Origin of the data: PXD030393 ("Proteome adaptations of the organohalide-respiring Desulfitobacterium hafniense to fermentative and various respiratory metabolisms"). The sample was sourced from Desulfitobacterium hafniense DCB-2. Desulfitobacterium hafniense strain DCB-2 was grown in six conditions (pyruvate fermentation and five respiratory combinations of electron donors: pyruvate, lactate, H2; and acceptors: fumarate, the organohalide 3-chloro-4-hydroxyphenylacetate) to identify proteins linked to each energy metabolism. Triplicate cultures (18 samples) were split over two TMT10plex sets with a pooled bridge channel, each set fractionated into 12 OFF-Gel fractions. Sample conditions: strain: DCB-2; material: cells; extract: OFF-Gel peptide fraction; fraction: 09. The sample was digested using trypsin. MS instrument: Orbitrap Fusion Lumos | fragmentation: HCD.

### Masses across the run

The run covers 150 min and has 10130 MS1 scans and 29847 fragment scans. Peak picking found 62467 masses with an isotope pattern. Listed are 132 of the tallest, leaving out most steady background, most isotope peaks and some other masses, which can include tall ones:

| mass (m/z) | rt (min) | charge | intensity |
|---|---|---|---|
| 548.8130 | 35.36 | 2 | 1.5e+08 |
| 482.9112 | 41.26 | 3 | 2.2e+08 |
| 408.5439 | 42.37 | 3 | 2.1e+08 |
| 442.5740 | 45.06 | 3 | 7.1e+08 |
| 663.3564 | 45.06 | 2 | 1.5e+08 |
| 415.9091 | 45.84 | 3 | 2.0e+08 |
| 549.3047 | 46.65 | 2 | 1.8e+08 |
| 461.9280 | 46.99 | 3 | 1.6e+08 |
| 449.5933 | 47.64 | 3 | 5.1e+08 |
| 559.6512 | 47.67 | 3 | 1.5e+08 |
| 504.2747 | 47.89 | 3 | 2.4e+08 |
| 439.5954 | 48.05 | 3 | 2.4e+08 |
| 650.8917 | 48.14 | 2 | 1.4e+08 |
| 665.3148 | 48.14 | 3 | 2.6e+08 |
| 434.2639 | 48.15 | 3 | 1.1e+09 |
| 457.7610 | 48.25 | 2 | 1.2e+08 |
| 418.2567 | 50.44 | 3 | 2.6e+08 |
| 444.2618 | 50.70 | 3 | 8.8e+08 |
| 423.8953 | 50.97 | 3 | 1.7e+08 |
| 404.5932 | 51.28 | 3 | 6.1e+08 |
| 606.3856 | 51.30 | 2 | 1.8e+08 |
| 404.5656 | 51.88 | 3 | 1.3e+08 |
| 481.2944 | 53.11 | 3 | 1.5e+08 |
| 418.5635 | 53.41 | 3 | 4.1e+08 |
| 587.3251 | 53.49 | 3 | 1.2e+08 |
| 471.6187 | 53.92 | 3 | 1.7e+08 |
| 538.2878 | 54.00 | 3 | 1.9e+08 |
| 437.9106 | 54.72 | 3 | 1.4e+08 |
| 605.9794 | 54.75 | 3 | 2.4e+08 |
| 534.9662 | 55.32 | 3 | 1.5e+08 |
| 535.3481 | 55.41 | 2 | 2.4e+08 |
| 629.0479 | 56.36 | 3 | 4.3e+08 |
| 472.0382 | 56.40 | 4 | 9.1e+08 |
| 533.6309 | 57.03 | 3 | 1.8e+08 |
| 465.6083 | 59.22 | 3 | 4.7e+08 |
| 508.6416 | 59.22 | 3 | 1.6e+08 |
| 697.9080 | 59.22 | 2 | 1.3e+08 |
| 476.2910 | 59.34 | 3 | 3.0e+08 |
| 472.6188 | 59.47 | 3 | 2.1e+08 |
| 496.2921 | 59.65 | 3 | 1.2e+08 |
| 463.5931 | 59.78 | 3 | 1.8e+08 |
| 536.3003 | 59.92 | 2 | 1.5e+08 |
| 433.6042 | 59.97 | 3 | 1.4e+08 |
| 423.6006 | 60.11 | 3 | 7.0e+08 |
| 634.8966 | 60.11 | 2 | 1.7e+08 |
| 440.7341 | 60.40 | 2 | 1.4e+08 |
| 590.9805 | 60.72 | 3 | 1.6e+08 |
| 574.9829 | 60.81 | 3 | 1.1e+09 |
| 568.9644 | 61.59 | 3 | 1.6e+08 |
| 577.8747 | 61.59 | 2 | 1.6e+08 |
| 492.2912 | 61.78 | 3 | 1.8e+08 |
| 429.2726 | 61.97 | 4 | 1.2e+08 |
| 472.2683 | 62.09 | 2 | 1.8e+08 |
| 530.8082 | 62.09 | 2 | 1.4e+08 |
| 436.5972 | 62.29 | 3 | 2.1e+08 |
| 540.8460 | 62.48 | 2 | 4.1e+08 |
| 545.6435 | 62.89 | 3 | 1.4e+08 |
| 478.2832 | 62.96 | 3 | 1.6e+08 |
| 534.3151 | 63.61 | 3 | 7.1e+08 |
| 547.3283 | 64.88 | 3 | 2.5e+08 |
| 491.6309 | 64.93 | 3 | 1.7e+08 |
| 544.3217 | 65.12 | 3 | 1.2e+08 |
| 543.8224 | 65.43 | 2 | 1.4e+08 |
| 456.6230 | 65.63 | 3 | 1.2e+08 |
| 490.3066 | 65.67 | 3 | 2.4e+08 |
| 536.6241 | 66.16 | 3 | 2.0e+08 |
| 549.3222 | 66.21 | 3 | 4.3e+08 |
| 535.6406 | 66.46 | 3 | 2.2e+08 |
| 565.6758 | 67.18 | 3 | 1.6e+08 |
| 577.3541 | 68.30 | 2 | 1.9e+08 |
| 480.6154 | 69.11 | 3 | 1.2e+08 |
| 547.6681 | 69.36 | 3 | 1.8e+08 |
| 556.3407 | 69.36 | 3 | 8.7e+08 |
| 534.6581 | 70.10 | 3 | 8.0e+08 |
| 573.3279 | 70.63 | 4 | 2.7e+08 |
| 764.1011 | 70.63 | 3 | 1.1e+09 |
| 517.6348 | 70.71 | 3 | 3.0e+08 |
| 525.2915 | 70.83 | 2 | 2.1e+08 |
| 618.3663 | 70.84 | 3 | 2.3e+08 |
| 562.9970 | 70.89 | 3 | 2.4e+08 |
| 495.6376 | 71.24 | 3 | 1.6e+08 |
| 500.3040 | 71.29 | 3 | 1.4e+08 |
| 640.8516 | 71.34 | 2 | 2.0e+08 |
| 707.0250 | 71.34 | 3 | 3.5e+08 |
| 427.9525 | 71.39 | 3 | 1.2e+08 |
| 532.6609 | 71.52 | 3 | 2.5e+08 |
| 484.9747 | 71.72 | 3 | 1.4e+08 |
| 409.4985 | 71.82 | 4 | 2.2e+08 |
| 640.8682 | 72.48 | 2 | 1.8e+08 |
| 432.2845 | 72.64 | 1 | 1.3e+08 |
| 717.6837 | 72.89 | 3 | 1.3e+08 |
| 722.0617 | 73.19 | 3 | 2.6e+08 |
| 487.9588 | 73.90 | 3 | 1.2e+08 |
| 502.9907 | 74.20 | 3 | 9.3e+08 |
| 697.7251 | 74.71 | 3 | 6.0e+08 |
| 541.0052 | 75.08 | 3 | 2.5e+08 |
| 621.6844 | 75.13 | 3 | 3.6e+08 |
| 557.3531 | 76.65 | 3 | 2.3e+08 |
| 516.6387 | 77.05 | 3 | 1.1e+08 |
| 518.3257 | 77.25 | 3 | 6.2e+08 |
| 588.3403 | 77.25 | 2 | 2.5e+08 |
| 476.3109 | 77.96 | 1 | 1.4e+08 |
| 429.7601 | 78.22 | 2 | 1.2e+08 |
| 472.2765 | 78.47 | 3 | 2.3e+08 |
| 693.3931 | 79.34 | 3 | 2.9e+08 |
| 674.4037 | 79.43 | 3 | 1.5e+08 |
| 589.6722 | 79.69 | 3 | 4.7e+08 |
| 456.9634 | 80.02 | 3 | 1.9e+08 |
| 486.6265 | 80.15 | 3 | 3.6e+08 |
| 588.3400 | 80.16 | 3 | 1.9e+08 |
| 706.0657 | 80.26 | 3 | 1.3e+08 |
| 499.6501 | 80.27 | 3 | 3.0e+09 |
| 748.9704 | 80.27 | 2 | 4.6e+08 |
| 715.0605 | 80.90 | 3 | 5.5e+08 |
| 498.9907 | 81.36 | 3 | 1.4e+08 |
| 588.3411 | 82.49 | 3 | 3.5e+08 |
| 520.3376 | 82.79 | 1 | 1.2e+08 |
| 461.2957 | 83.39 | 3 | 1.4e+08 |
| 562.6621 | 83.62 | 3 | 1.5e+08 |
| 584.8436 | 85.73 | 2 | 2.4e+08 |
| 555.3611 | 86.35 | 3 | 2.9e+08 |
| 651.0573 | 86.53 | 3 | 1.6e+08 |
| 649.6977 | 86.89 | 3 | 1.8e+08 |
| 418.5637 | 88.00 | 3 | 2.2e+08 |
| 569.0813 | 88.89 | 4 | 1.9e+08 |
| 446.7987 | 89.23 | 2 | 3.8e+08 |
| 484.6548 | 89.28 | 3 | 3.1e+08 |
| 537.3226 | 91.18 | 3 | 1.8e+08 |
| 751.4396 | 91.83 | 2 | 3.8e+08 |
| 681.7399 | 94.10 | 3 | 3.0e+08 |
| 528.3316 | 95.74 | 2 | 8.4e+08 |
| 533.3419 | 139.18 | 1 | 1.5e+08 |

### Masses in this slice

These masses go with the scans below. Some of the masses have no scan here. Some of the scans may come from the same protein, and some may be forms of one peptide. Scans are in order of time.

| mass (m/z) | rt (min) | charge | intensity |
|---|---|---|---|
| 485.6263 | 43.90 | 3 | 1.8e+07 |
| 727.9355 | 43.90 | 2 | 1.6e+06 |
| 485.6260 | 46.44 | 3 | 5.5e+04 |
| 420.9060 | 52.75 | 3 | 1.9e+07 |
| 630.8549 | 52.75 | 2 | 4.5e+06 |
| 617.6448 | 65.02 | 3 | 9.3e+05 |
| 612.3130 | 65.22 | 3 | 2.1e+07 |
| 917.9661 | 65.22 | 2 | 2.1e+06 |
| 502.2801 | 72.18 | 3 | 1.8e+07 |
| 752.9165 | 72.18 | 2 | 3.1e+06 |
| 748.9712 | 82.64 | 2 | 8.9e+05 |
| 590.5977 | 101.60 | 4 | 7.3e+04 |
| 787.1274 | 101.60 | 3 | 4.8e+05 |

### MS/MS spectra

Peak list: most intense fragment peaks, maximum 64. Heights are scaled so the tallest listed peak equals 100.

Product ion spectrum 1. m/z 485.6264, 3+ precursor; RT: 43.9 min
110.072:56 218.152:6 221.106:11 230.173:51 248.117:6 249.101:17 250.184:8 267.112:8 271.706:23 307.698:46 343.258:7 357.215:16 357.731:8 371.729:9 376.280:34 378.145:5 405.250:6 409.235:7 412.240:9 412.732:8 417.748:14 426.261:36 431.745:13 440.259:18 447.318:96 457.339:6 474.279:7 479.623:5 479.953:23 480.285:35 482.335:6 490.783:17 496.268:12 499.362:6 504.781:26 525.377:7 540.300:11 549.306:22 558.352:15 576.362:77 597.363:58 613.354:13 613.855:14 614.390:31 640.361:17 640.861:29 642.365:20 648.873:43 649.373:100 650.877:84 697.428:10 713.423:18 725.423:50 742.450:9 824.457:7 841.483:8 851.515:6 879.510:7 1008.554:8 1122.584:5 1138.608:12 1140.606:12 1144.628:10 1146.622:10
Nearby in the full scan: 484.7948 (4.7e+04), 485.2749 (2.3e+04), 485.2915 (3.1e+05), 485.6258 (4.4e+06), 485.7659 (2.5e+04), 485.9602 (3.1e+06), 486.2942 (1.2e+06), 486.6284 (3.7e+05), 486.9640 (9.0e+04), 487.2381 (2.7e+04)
Leading candidate: [TMT6plex]-LRDQHEAK[TMT6plex] 99%
Ion assignments:
110.072 56 Imm-H
218.152 6 ?
221.106 11 ?
230.173 51 tag ion
248.117 6 ?
249.101 17 int HE-H2O
250.184 8 b2(2+)
267.112 8 int HE
271.706 23 ?
307.698 46 b3(2+)
343.258 7 b1
357.215 16 y4(2+)
357.731 8 ?
371.729 9 b4(2+)
376.280 34 y1
378.145 5 ?
405.250 6 ?
409.235 7 ?
412.240 9 y5-H2O(2+)
412.732 8 y5-NH3(2+)
417.748 14 ?
426.261 36 ?
431.745 13 b5-NH3(2+)
440.259 18 b5(2+)
447.318 96 y2
457.339 6 ?
474.279 7 ?
479.623 5 prec-H2O(3+)
479.953 23 prec-NH3(3+)
480.285 35 prec-NH3(3+) M+1
482.335 6 b2-NH3
490.783 17 ?
496.268 12 b6-NH3(2+)
499.362 6 b2
504.781 26 b6(2+)
525.377 7 ?
540.300 11 b7(2+)
549.306 22 ?
558.352 15 y3-H2O
576.362 77 y3
597.363 58 b3-NH3
613.354 13 ?
613.855 14 ?
614.390 31 b3
640.361 17 ?
640.861 29 ?
642.365 20 ?
648.873 43 ?
649.373 100 ?
650.877 84 ?
697.428 10 ?
713.423 18 y4
725.423 50 b4-NH3
742.450 9 b4
824.457 7 y5-NH3
841.483 8 y5
851.515 6 a5
879.510 7 b5
1008.554 8 b6
1122.584 5 ?
1138.608 12 ?
1140.606 12 ?
1144.628 10 ?
1146.622 10 ?

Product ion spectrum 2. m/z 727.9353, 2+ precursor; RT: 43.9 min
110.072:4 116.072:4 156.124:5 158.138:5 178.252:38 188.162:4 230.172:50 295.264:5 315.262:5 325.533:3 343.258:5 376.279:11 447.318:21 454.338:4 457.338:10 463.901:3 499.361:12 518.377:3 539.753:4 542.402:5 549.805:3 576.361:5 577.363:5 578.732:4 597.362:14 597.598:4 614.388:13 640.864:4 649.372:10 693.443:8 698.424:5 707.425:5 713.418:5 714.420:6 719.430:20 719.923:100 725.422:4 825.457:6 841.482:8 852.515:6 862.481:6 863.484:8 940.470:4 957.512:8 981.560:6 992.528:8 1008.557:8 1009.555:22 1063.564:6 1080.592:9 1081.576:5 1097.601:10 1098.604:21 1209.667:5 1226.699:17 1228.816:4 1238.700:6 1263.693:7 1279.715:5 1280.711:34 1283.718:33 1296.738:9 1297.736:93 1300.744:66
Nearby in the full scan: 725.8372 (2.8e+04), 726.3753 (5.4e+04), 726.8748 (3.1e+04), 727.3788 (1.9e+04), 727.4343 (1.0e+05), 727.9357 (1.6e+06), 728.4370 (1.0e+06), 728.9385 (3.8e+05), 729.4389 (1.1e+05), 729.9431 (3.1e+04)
The same neutral mass as scan 1, at another charge and at about the same time. The peaks in common include that scan's b2, b3, b6, y1, y2, y3, y4 and y5.
Leading candidate: [TMT6plex]-LRDQHEAK[TMT6plex] 90%
Ion assignments:
110.072 4 Imm-H
116.072 4 ?
156.124 5 ?
158.138 5 ?
178.252 38 ?
188.162 4 ?
230.172 50 tag ion
295.264 5 ?
315.262 5 a1
325.533 3 ?
343.258 5 b1
376.279 11 y1
447.318 21 y2
454.338 4 ?
457.338 10 ?
463.901 3 ?
499.361 12 b2
518.377 3 ?
539.753 4 ?
542.402 5 ?
549.805 3 ?
576.361 5 y3
577.363 5 ?
578.732 4 ?
597.362 14 b3-NH3
597.598 4 ?
614.388 13 b3
640.864 4 ?
649.372 10 ?
693.443 8 ?
698.424 5 ?
707.425 5 ?
713.418 5 y4
714.420 6 ?
719.430 20 ?
719.923 100 ?
725.422 4 b4-NH3
825.457 6 ?
841.482 8 y5
852.515 6 ?
862.481 6 b5-NH3
863.484 8 ?
940.470 4 ?
957.512 8 ?
981.560 6 ?
992.528 8 ?
1008.557 8 b6
1009.555 22 ?
1063.564 6 ?
1080.592 9 ?
1081.576 5 ?
1097.601 10 ?
1098.604 21 ?
1209.667 5 ?
1226.699 17 ?
1228.816 4 ?
1238.700 6 ?
1263.693 7 ?
1279.715 5 ?
1280.711 34 ?
1283.718 33 ?
1296.738 9 ?
1297.736 93 ?
1300.744 66 ?

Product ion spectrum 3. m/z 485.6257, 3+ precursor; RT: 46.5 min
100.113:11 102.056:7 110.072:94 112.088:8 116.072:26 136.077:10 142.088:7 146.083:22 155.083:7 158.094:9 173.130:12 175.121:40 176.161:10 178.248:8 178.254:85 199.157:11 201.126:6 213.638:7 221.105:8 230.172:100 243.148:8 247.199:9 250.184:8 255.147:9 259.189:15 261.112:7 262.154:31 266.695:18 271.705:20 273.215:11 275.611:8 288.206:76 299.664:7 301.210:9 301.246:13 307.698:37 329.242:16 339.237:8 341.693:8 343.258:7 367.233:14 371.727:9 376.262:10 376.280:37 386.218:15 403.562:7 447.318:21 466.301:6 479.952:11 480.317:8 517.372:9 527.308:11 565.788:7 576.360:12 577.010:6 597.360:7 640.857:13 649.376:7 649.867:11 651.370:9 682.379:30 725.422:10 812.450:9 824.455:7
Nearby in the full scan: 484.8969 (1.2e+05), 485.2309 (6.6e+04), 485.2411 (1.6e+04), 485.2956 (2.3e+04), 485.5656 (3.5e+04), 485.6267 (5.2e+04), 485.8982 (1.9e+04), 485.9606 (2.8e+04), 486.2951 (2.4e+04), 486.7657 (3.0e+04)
The same neutral mass as scan 2, in a different charge state, but 3 min later. Shared peaks include scan 2's b1, y1, y2 and y3.
Leading candidate: [TMT6plex]-LRDQHEAK[TMT6plex] 99%
Ion assignments:
100.113 11 ?
102.056 7 Imm-E
110.072 94 Imm-H
112.088 8 Imm-R-NH3
116.072 26 ?
136.077 10 ?
142.088 7 ?
146.083 22 ?
155.083 7 ?
158.094 9 ?
173.130 12 ?
175.121 40 ?
176.161 10 ?
178.248 8 ?
178.254 85 ?
199.157 11 ?
201.126 6 ?
213.638 7 ?
221.105 8 ?
230.172 100 tag ion
243.148 8 ?
247.199 9 ?
250.184 8 b2(2+)
255.147 9 ?
259.189 15 ?
261.112 7 ?
262.154 31 ?
266.695 18 ?
271.705 20 ?
273.215 11 ?
275.611 8 ?
288.206 76 ?
299.664 7 ?
301.210 9 ?
301.246 13 ?
307.698 37 b3(2+)
329.242 16 ?
339.237 8 ?
341.693 8 ?
343.258 7 b1
367.233 14 ?
371.727 9 b4(2+)
376.262 10 ?
376.280 37 y1
386.218 15 ?
403.562 7 ?
447.318 21 y2
466.301 6 ?
479.952 11 prec-NH3(3+)
480.317 8 ?
517.372 9 ?
527.308 11 ?
565.788 7 ?
576.360 12 y3
577.010 6 ?
597.360 7 b3-NH3
640.857 13 ?
649.376 7 ?
649.867 11 ?
651.370 9 ?
682.379 30 ?
725.422 10 b4-NH3
812.450 9 ?
824.455 7 y5-NH3

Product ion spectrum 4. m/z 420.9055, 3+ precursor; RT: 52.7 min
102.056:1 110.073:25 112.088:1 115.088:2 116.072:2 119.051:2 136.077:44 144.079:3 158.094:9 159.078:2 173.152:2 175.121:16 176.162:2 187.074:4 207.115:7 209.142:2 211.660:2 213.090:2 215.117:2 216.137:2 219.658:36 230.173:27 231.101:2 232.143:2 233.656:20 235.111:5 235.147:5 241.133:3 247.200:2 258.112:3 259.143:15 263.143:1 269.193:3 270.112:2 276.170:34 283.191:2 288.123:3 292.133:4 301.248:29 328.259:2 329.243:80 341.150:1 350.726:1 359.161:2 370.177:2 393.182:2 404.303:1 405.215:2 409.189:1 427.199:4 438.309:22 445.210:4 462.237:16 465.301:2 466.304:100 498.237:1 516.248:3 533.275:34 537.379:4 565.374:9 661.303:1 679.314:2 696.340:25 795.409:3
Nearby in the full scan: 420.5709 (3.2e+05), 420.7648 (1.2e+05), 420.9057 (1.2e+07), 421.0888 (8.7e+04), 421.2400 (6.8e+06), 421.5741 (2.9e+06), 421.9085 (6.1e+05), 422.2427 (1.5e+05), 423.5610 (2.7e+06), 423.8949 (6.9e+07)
Leading candidate: [TMT6plex]-VHVYAGETR 99%
Ion assignments:
102.056 1 Imm-E
110.073 25 Imm-H
112.088 1 Imm-R-NH3
115.088 2 ?
116.072 2 ?
119.051 2 ?
136.077 44 Imm-Y
144.079 3 ?
158.094 9 y1-NH3
159.078 2 int GE-CO
173.152 2 ?
175.121 16 y1
176.162 2 ?
187.074 4 int GE
207.115 7 int YA-CO
209.142 2 ?
211.660 2 ?
213.090 2 int ET-H2O
215.117 2 ?
216.137 2 ?
219.658 36 ?
230.173 27 tag ion
231.101 2 int ET
232.143 2 ?
233.656 20 b2(2+)
235.111 5 int YA
235.147 5 int VY-CO
241.133 3 ?
247.200 2 ?
258.112 3 int AGE
259.143 15 y2-NH3
263.143 1 int VY
269.193 3 ?
270.112 2 int GET-H2O
276.170 34 y2
283.191 2 b3(2+)
288.123 3 int GET
292.133 4 int YAG
301.248 29 a1
328.259 2 ?
329.243 80 b1
341.150 1 ?
350.726 1 ?
359.161 2 int AGET
370.177 2 ?
393.182 2 ?
404.303 1 ?
405.215 2 y3
409.189 1 ?
427.199 4 ?
438.309 22 a2
445.210 4 y4-NH3
462.237 16 y4
465.301 2 ?
466.304 100 b2
498.237 1 ?
516.248 3 y5-NH3
533.275 34 y5
537.379 4 a3
565.374 9 b3
661.303 1 ?
679.314 2 y6-NH3
696.340 25 y6
795.409 3 y7

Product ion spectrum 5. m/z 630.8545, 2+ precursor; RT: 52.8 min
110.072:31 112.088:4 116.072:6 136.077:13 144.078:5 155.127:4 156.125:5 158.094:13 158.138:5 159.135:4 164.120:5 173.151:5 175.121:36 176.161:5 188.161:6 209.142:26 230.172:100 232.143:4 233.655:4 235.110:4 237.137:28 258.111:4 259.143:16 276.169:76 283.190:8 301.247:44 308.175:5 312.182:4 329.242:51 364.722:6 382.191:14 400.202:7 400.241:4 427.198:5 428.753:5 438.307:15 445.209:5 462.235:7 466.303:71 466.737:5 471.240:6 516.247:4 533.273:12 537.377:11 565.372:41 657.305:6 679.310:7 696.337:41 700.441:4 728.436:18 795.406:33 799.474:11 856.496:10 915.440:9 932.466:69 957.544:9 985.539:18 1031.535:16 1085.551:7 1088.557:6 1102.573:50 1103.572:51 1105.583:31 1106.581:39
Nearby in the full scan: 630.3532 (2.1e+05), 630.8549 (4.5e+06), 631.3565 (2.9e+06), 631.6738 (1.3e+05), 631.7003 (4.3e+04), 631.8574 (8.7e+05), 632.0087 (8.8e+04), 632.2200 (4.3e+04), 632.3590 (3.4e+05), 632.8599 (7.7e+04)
Same neutral mass as scan 4, in a different charge state and at about the same time. Recurring here: that scan's b2, b3, y1, y2, y4, y5, y6 and y7.
Leading candidate: [TMT6plex]-VHVYAGETR 99%
Ion assignments:
110.072 31 Imm-H
112.088 4 Imm-R-NH3
116.072 6 ?
136.077 13 Imm-Y
144.078 5 ?
155.127 4 ?
156.125 5 ?
158.094 13 y1-NH3
158.138 5 ?
159.135 4 ?
164.120 5 ?
173.151 5 ?
175.121 36 y1
176.161 5 ?
188.161 6 ?
209.142 26 int HV-CO
230.172 100 tag ion
232.143 4 ?
233.655 4 ?
235.110 4 int YA
237.137 28 int HV
258.111 4 int AGE
259.143 16 y2-NH3
276.169 76 y2
283.190 8 ?
301.247 44 a1
308.175 5 ?
312.182 4 ?
329.242 51 b1
364.722 6 b4(2+)
382.191 14 ?
400.202 7 int HVY
400.241 4 b5(2+)
427.198 5 ?
428.753 5 b6(2+)
438.307 15 a2
445.209 5 y4-NH3
462.235 7 y4
466.303 71 b2
466.737 5 y8(2+)
471.240 6 int HVYA
516.247 4 y5-NH3
533.273 12 y5
537.377 11 a3
565.372 41 b3
657.305 6 ?
679.310 7 y6-NH3
696.337 41 y6
700.441 4 a4
728.436 18 b4
795.406 33 y7
799.474 11 b5
856.496 10 b6
915.440 9 y8-NH3
932.466 69 y8
957.544 9 a7
985.539 18 b7
1031.535 16 ?
1085.551 7 ?
1088.557 6 ?
1102.573 50 ?
1103.572 51 ?
1105.583 31 ?
1106.581 39 ?

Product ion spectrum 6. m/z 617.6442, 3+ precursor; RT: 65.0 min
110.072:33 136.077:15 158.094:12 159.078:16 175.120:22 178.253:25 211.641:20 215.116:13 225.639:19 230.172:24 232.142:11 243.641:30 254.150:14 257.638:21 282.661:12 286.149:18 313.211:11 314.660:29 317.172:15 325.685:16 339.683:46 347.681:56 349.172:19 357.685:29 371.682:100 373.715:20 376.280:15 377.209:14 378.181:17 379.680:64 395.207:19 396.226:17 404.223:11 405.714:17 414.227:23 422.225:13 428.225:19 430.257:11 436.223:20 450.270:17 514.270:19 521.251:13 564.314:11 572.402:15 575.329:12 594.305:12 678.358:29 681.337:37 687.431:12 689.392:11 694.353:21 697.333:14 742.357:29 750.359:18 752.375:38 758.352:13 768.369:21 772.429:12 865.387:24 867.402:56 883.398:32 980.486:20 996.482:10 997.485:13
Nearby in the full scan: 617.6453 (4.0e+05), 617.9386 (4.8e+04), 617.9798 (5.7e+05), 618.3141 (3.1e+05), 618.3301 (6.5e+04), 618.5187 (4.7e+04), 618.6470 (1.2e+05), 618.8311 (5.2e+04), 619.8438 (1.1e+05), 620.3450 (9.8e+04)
Leading candidate: unassigned

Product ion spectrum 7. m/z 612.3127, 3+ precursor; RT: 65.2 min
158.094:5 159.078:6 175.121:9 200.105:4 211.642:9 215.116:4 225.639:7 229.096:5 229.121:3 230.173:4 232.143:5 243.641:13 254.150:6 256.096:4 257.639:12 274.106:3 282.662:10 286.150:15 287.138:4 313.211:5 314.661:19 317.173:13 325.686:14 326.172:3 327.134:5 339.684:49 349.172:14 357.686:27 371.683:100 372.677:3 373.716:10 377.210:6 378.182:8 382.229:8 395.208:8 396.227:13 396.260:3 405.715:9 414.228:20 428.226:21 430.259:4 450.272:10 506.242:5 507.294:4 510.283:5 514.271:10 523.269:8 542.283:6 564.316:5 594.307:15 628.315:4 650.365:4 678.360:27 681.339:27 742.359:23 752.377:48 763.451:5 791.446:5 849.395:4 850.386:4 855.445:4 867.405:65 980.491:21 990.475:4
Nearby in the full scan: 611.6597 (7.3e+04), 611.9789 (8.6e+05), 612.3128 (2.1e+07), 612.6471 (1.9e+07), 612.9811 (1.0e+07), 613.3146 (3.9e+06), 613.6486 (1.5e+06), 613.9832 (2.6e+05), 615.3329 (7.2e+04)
Leading candidate: [TMT6plex]-M[Oxidation]HGGNLLDASAQYGR 99%
Ion assignments:
158.094 5 y1-NH3
159.078 6 int AS
175.121 9 y1
200.105 4 int AQ
211.642 9 ?
215.116 4 y2-NH3
225.639 7 ?
229.096 5 int GGN
229.121 3 int LD
230.173 4 tag ion
232.143 5 y2
243.641 13 ?
254.150 6 ?
256.096 4 int DAS-H2O
257.639 12 b2(2+)
274.106 3 int DAS
282.662 10 ?
286.150 15 b3(2+)
287.138 4 int SAQ
313.211 5 ?
314.661 19 b4(2+)
317.173 13 ?
325.686 14 ?
326.172 3 ?
327.134 5 ?
339.684 49 ?
349.172 14 ?
357.686 27 ?
371.683 100 b5(2+)
372.677 3 ?
373.716 10 ?
377.210 6 b1
378.182 8 y3-NH3
382.229 8 ?
395.208 8 y3
396.227 13 ?
396.260 3 ?
405.715 9 ?
414.228 20 ?
428.226 21 b6(2+)
430.259 4 ?
450.272 10 b2-CH4SO
506.242 5 y4-NH3
507.294 4 b3-CH4SO
510.283 5 ?
514.271 10 b2
523.269 8 y4
542.283 6 b8(2+)
564.316 5 b4-CH4SO
594.307 15 y5
628.315 4 b4
650.365 4 ?
678.360 27 b5-CH4SO
681.339 27 y6
742.359 23 b5
752.377 48 y7
763.451 5 ?
791.446 5 b6-CH4SO
849.395 4 y8-H2O
850.386 4 y8-NH3
855.445 4 b6
867.405 65 y8
980.491 21 y9
990.475 4 ?

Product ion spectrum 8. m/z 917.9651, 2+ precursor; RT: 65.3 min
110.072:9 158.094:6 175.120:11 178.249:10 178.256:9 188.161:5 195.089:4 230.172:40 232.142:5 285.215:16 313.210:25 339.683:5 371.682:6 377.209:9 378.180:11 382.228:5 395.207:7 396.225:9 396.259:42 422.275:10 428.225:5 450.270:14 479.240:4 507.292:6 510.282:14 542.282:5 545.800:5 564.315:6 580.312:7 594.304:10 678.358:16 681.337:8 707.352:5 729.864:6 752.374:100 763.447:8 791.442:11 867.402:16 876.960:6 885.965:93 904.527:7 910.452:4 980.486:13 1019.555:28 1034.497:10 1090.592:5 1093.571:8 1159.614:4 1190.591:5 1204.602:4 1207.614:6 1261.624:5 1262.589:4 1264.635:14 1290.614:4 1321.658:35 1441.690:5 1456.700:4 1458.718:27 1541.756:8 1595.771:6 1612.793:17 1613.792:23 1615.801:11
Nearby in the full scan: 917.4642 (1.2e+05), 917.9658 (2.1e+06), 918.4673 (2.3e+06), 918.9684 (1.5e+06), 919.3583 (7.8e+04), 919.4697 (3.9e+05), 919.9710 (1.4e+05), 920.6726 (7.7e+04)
Same neutral mass as scan 7, at another charge and at about the same time. The peaks in common include scan 7's y1, y2, y3, y5, y6, y7, y8 and y9.
Leading candidate: [TMT6plex]-M[Oxidation]HGGNLLDASAQYGR 99%
Ion assignments:
110.072 9 Imm-H
158.094 6 y1-NH3
175.120 11 y1
178.249 10 ?
178.256 9 ?
188.161 5 ?
195.089 4 ?
230.172 40 tag ion
232.142 5 y2
285.215 16 ?
313.210 25 ?
339.683 5 ?
371.682 6 ?
377.209 9 b1
378.180 11 y3-NH3
382.228 5 ?
395.207 7 y3
396.225 9 ?
396.259 42 ?
422.275 10 ?
428.225 5 ?
450.270 14 b2-CH4SO
479.240 4 ?
507.292 6 b3-CH4SO
510.282 14 ?
542.282 5 b8(2+)
545.800 5 ?
564.315 6 b4-CH4SO
580.312 7 ?
594.304 10 y5
678.358 16 b5-CH4SO
681.337 8 y6
707.352 5 ?
729.864 6 y14(2+)
752.374 100 y7
763.447 8 ?
791.442 11 b6-CH4SO
867.402 16 y8
876.960 6 ?
885.965 93 prec-CH4SO(2+)
904.527 7 b7-CH4SO
910.452 4 ?
980.486 13 y9
1019.555 28 b8-CH4SO
1034.497 10 ?
1090.592 5 b9-CH4SO
1093.571 8 y10
1159.614 4 ?
1190.591 5 y11-NH3
1204.602 4 ?
1207.614 6 y11
1261.624 5 ?
1262.589 4 ?
1264.635 14 y12
1290.614 4 ?
1321.658 35 y13
1441.690 5 y14-NH3
1456.700 4 ?
1458.718 27 y14
1541.756 8 ?
1595.771 6 ?
1612.793 17 ?
1613.792 23 ?
1615.801 11 ?

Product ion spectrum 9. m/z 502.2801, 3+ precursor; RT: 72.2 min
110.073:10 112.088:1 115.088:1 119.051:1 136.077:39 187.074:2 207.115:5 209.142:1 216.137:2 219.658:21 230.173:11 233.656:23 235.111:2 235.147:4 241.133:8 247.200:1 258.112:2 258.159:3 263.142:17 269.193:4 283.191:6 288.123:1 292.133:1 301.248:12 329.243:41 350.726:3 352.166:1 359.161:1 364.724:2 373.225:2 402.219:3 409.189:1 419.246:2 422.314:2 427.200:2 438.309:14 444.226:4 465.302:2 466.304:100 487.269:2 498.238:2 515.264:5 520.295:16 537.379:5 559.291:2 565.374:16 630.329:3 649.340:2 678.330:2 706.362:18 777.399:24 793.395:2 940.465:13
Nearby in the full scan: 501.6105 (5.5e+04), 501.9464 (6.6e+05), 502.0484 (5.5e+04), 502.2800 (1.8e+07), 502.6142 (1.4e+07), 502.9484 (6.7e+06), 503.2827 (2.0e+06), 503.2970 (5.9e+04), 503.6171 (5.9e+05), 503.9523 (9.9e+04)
Against scan 4, this peptide measures about 244.12 Da heavier. Recurring here: that scan's b1, b2, b2(2+), b3 and b3(2+). Moved by the same mass: scan 4's y1 to 419.25 (y3 here), y2 to 520.30 (y4 here), y3 to 649.34 (y5 here), y4 to 706.36 (y6 here), y5 to 777.40 (y7 here).
Leading candidate: [TMT6plex]-VHVYAGETRPF 99%
Ion assignments:
110.073 10 Imm-H
112.088 1 Imm-R-NH3
115.088 1 ?
119.051 1 ?
136.077 39 Imm-Y
187.074 2 int GE
207.115 5 int YA-CO
209.142 1 ?
216.137 2 ?
219.658 21 ?
230.173 11 tag ion
233.656 23 b2(2+)
235.111 2 int YA
235.147 4 ?
241.133 8 ?
247.200 1 ?
258.112 2 int AGE
258.159 3 int TR
263.142 17 y2
269.193 4 ?
283.191 6 b3(2+)
288.123 1 int GET
292.133 1 int YAG
301.248 12 a1
329.243 41 b1
350.726 3 ?
352.166 1 ?
359.161 1 int AGET
364.724 2 b4(2+)
373.225 2 ?
402.219 3 y3-NH3
409.189 1 ?
419.246 2 y3
422.314 2 ?
427.200 2 ?
438.309 14 a2
444.226 4 int GETR
465.302 2 ?
466.304 100 b2
487.269 2 ?
498.238 2 ?
515.264 5 ?
520.295 16 y4
537.379 5 a3
559.291 2 ?
565.374 16 b3
630.329 3 ?
649.340 2 y5
678.330 2 ?
706.362 18 y6
777.399 24 y7
793.395 2 ?
940.465 13 y8

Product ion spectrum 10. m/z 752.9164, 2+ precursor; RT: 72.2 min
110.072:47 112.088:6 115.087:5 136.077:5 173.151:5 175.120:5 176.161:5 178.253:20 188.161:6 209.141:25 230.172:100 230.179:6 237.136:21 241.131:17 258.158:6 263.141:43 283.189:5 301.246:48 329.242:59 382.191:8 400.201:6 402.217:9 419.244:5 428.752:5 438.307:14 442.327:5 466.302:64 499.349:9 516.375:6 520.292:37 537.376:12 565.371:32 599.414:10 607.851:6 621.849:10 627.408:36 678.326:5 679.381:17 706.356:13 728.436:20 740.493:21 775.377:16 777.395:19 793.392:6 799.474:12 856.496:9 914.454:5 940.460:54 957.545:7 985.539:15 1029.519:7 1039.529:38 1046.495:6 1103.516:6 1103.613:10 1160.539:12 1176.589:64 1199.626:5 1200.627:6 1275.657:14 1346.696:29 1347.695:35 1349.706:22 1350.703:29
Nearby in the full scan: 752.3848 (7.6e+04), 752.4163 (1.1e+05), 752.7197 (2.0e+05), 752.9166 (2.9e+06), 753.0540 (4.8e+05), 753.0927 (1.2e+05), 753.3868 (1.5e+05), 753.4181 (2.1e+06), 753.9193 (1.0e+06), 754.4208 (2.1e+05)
The same neutral mass as scan 9, at another charge and at about the same time. Shared peaks include that scan's b2, b3, y2, y3, y4, y6, y7 and y8.
Leading candidate: [TMT6plex]-VHVYAGETRPF 99%
Ion assignments:
110.072 47 Imm-H
112.088 6 Imm-R-NH3
115.087 5 ?
136.077 5 Imm-Y
173.151 5 ?
175.120 5 ?
176.161 5 ?
178.253 20 ?
188.161 6 ?
209.141 25 int HV-CO
230.172 100 tag ion
230.179 6 ?
237.136 21 int HV
241.131 17 ?
258.158 6 int TR
263.141 43 y2
283.189 5 ?
301.246 48 a1
329.242 59 b1
382.191 8 ?
400.201 6 int HVY
402.217 9 y3-NH3
419.244 5 y3
428.752 5 b6(2+)
438.307 14 a2
442.327 5 ?
466.302 64 b2
499.349 9 ?
516.375 6 ?
520.292 37 y4
537.376 12 a3
565.371 32 b3
599.414 10 ?
607.851 6 ?
621.849 10 b9(2+)
627.408 36 ?
678.326 5 ?
679.381 17 ?
706.356 13 y6
728.436 20 b4
740.493 21 ?
775.377 16 ?
777.395 19 y7
793.392 6 ?
799.474 12 b5
856.496 9 b6
914.454 5 ?
940.460 54 y8
957.545 7 a7
985.539 15 b7
1029.519 7 ?
1039.529 38 y9
1046.495 6 ?
1103.516 6 ?
1103.613 10 ?
1160.539 12 ?
1176.589 64 y10
1199.626 5 ?
1200.627 6 ?
1275.657 14 ?
1346.696 29 ?
1347.695 35 ?
1349.706 22 ?
1350.703 29 ?

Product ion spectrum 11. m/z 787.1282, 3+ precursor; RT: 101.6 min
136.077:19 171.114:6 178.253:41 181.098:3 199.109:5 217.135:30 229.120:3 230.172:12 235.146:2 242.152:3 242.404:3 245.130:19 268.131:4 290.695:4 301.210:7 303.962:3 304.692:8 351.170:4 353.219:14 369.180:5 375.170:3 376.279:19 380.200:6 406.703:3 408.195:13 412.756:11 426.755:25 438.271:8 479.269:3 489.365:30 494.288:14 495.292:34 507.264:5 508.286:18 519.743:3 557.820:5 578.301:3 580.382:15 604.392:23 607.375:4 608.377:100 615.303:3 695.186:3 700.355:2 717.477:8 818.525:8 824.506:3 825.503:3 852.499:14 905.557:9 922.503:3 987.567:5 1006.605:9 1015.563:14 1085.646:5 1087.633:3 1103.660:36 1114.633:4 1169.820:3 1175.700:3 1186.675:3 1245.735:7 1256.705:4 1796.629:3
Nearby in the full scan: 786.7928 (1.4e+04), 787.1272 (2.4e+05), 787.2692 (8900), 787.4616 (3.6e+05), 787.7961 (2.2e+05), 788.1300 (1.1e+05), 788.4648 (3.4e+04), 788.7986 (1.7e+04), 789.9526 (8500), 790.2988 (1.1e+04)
Leading candidate: [TMT6plex]-AHGIPFYVAAPTSTIDLK[TMT6plex] 99%
Ion assignments:
136.077 19 Imm-Y
171.114 6 int GI
178.253 41 ?
181.098 3 int PT-H2O
199.109 5 int PT
217.135 30 int PF-CO
229.120 3 int ID
230.172 12 tag ion
235.146 2 ?
242.152 3 int VAA
242.404 3 ?
245.130 19 int PF
268.131 4 ?
290.695 4 ?
301.210 7 b1
303.962 3 ?
304.692 8 b4(2+)
351.170 4 ?
353.219 14 b5(2+)
369.180 5 ?
375.170 3 ?
376.279 19 y1
380.200 6 ?
406.703 3 ?
408.195 13 int PFY
412.756 11 ?
426.755 25 b6(2+)
438.271 8 b2
479.269 3 ?
489.365 30 y2
494.288 14 ?
495.292 34 b3
507.264 5 int PFYV
508.286 18 b7(2+)
519.743 3 ?
557.820 5 b8(2+)
578.301 3 int PFYVA
580.382 15 a4
604.392 23 y3
607.375 4 ?
608.377 100 b4
615.303 3 int PTSTID
695.186 3 ?
700.355 2 ?
717.477 8 y4
818.525 8 y5
824.506 3 a6
825.503 3 ?
852.499 14 b6
905.557 9 y6
922.503 3 ?
987.567 5 a7
1006.605 9 y7
1015.563 14 b7
1085.646 5 y8-H2O
1087.633 3 ?
1103.660 36 y8
1114.633 4 b8
1169.820 3 ?
1175.700 3 ?
1186.675 3 ?
1245.735 7 y10
1256.705 4 b10
1796.629 3 ?

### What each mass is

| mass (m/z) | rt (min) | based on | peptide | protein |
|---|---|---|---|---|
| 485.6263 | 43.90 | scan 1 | [TMT6plex]-LRDQHEAK[TMT6plex] | mtnA |
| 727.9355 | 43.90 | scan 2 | [TMT6plex]-LRDQHEAK[TMT6plex] | mtnA |
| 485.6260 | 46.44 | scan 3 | [TMT6plex]-LRDQHEAK[TMT6plex] | mtnA |
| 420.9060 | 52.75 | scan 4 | [TMT6plex]-VHVYAGETR | mtnA |
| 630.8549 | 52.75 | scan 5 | [TMT6plex]-VHVYAGETR | mtnA |
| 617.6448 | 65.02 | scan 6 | unknown | - |
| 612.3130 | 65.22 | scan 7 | [TMT6plex]-M[Oxidation]HGGNLLDASAQYGR | Aminotransferase (B8G247) |
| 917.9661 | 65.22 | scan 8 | [TMT6plex]-M[Oxidation]HGGNLLDASAQYGR | Aminotransferase (B8G247) |
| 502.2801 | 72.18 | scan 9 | [TMT6plex]-VHVYAGETRPF | mtnA |
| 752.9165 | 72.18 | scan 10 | [TMT6plex]-VHVYAGETRPF | mtnA |
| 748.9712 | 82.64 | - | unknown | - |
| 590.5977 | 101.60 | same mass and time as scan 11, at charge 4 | [TMT6plex]-AHGIPFYVAAPTSTIDLK[TMT6plex] | mtnA |
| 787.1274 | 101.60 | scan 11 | [TMT6plex]-AHGIPFYVAAPTSTIDLK[TMT6plex] | mtnA |

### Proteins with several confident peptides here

- Scans 1, 2, 3, 4, 5, 9, 10 and 11: 4 peptides of Methylthioribose-1-phosphate isomerase (mtnA, B8FRM1). These scans cover residues 103-110, 182-192 and 258-275 of its 345 residues.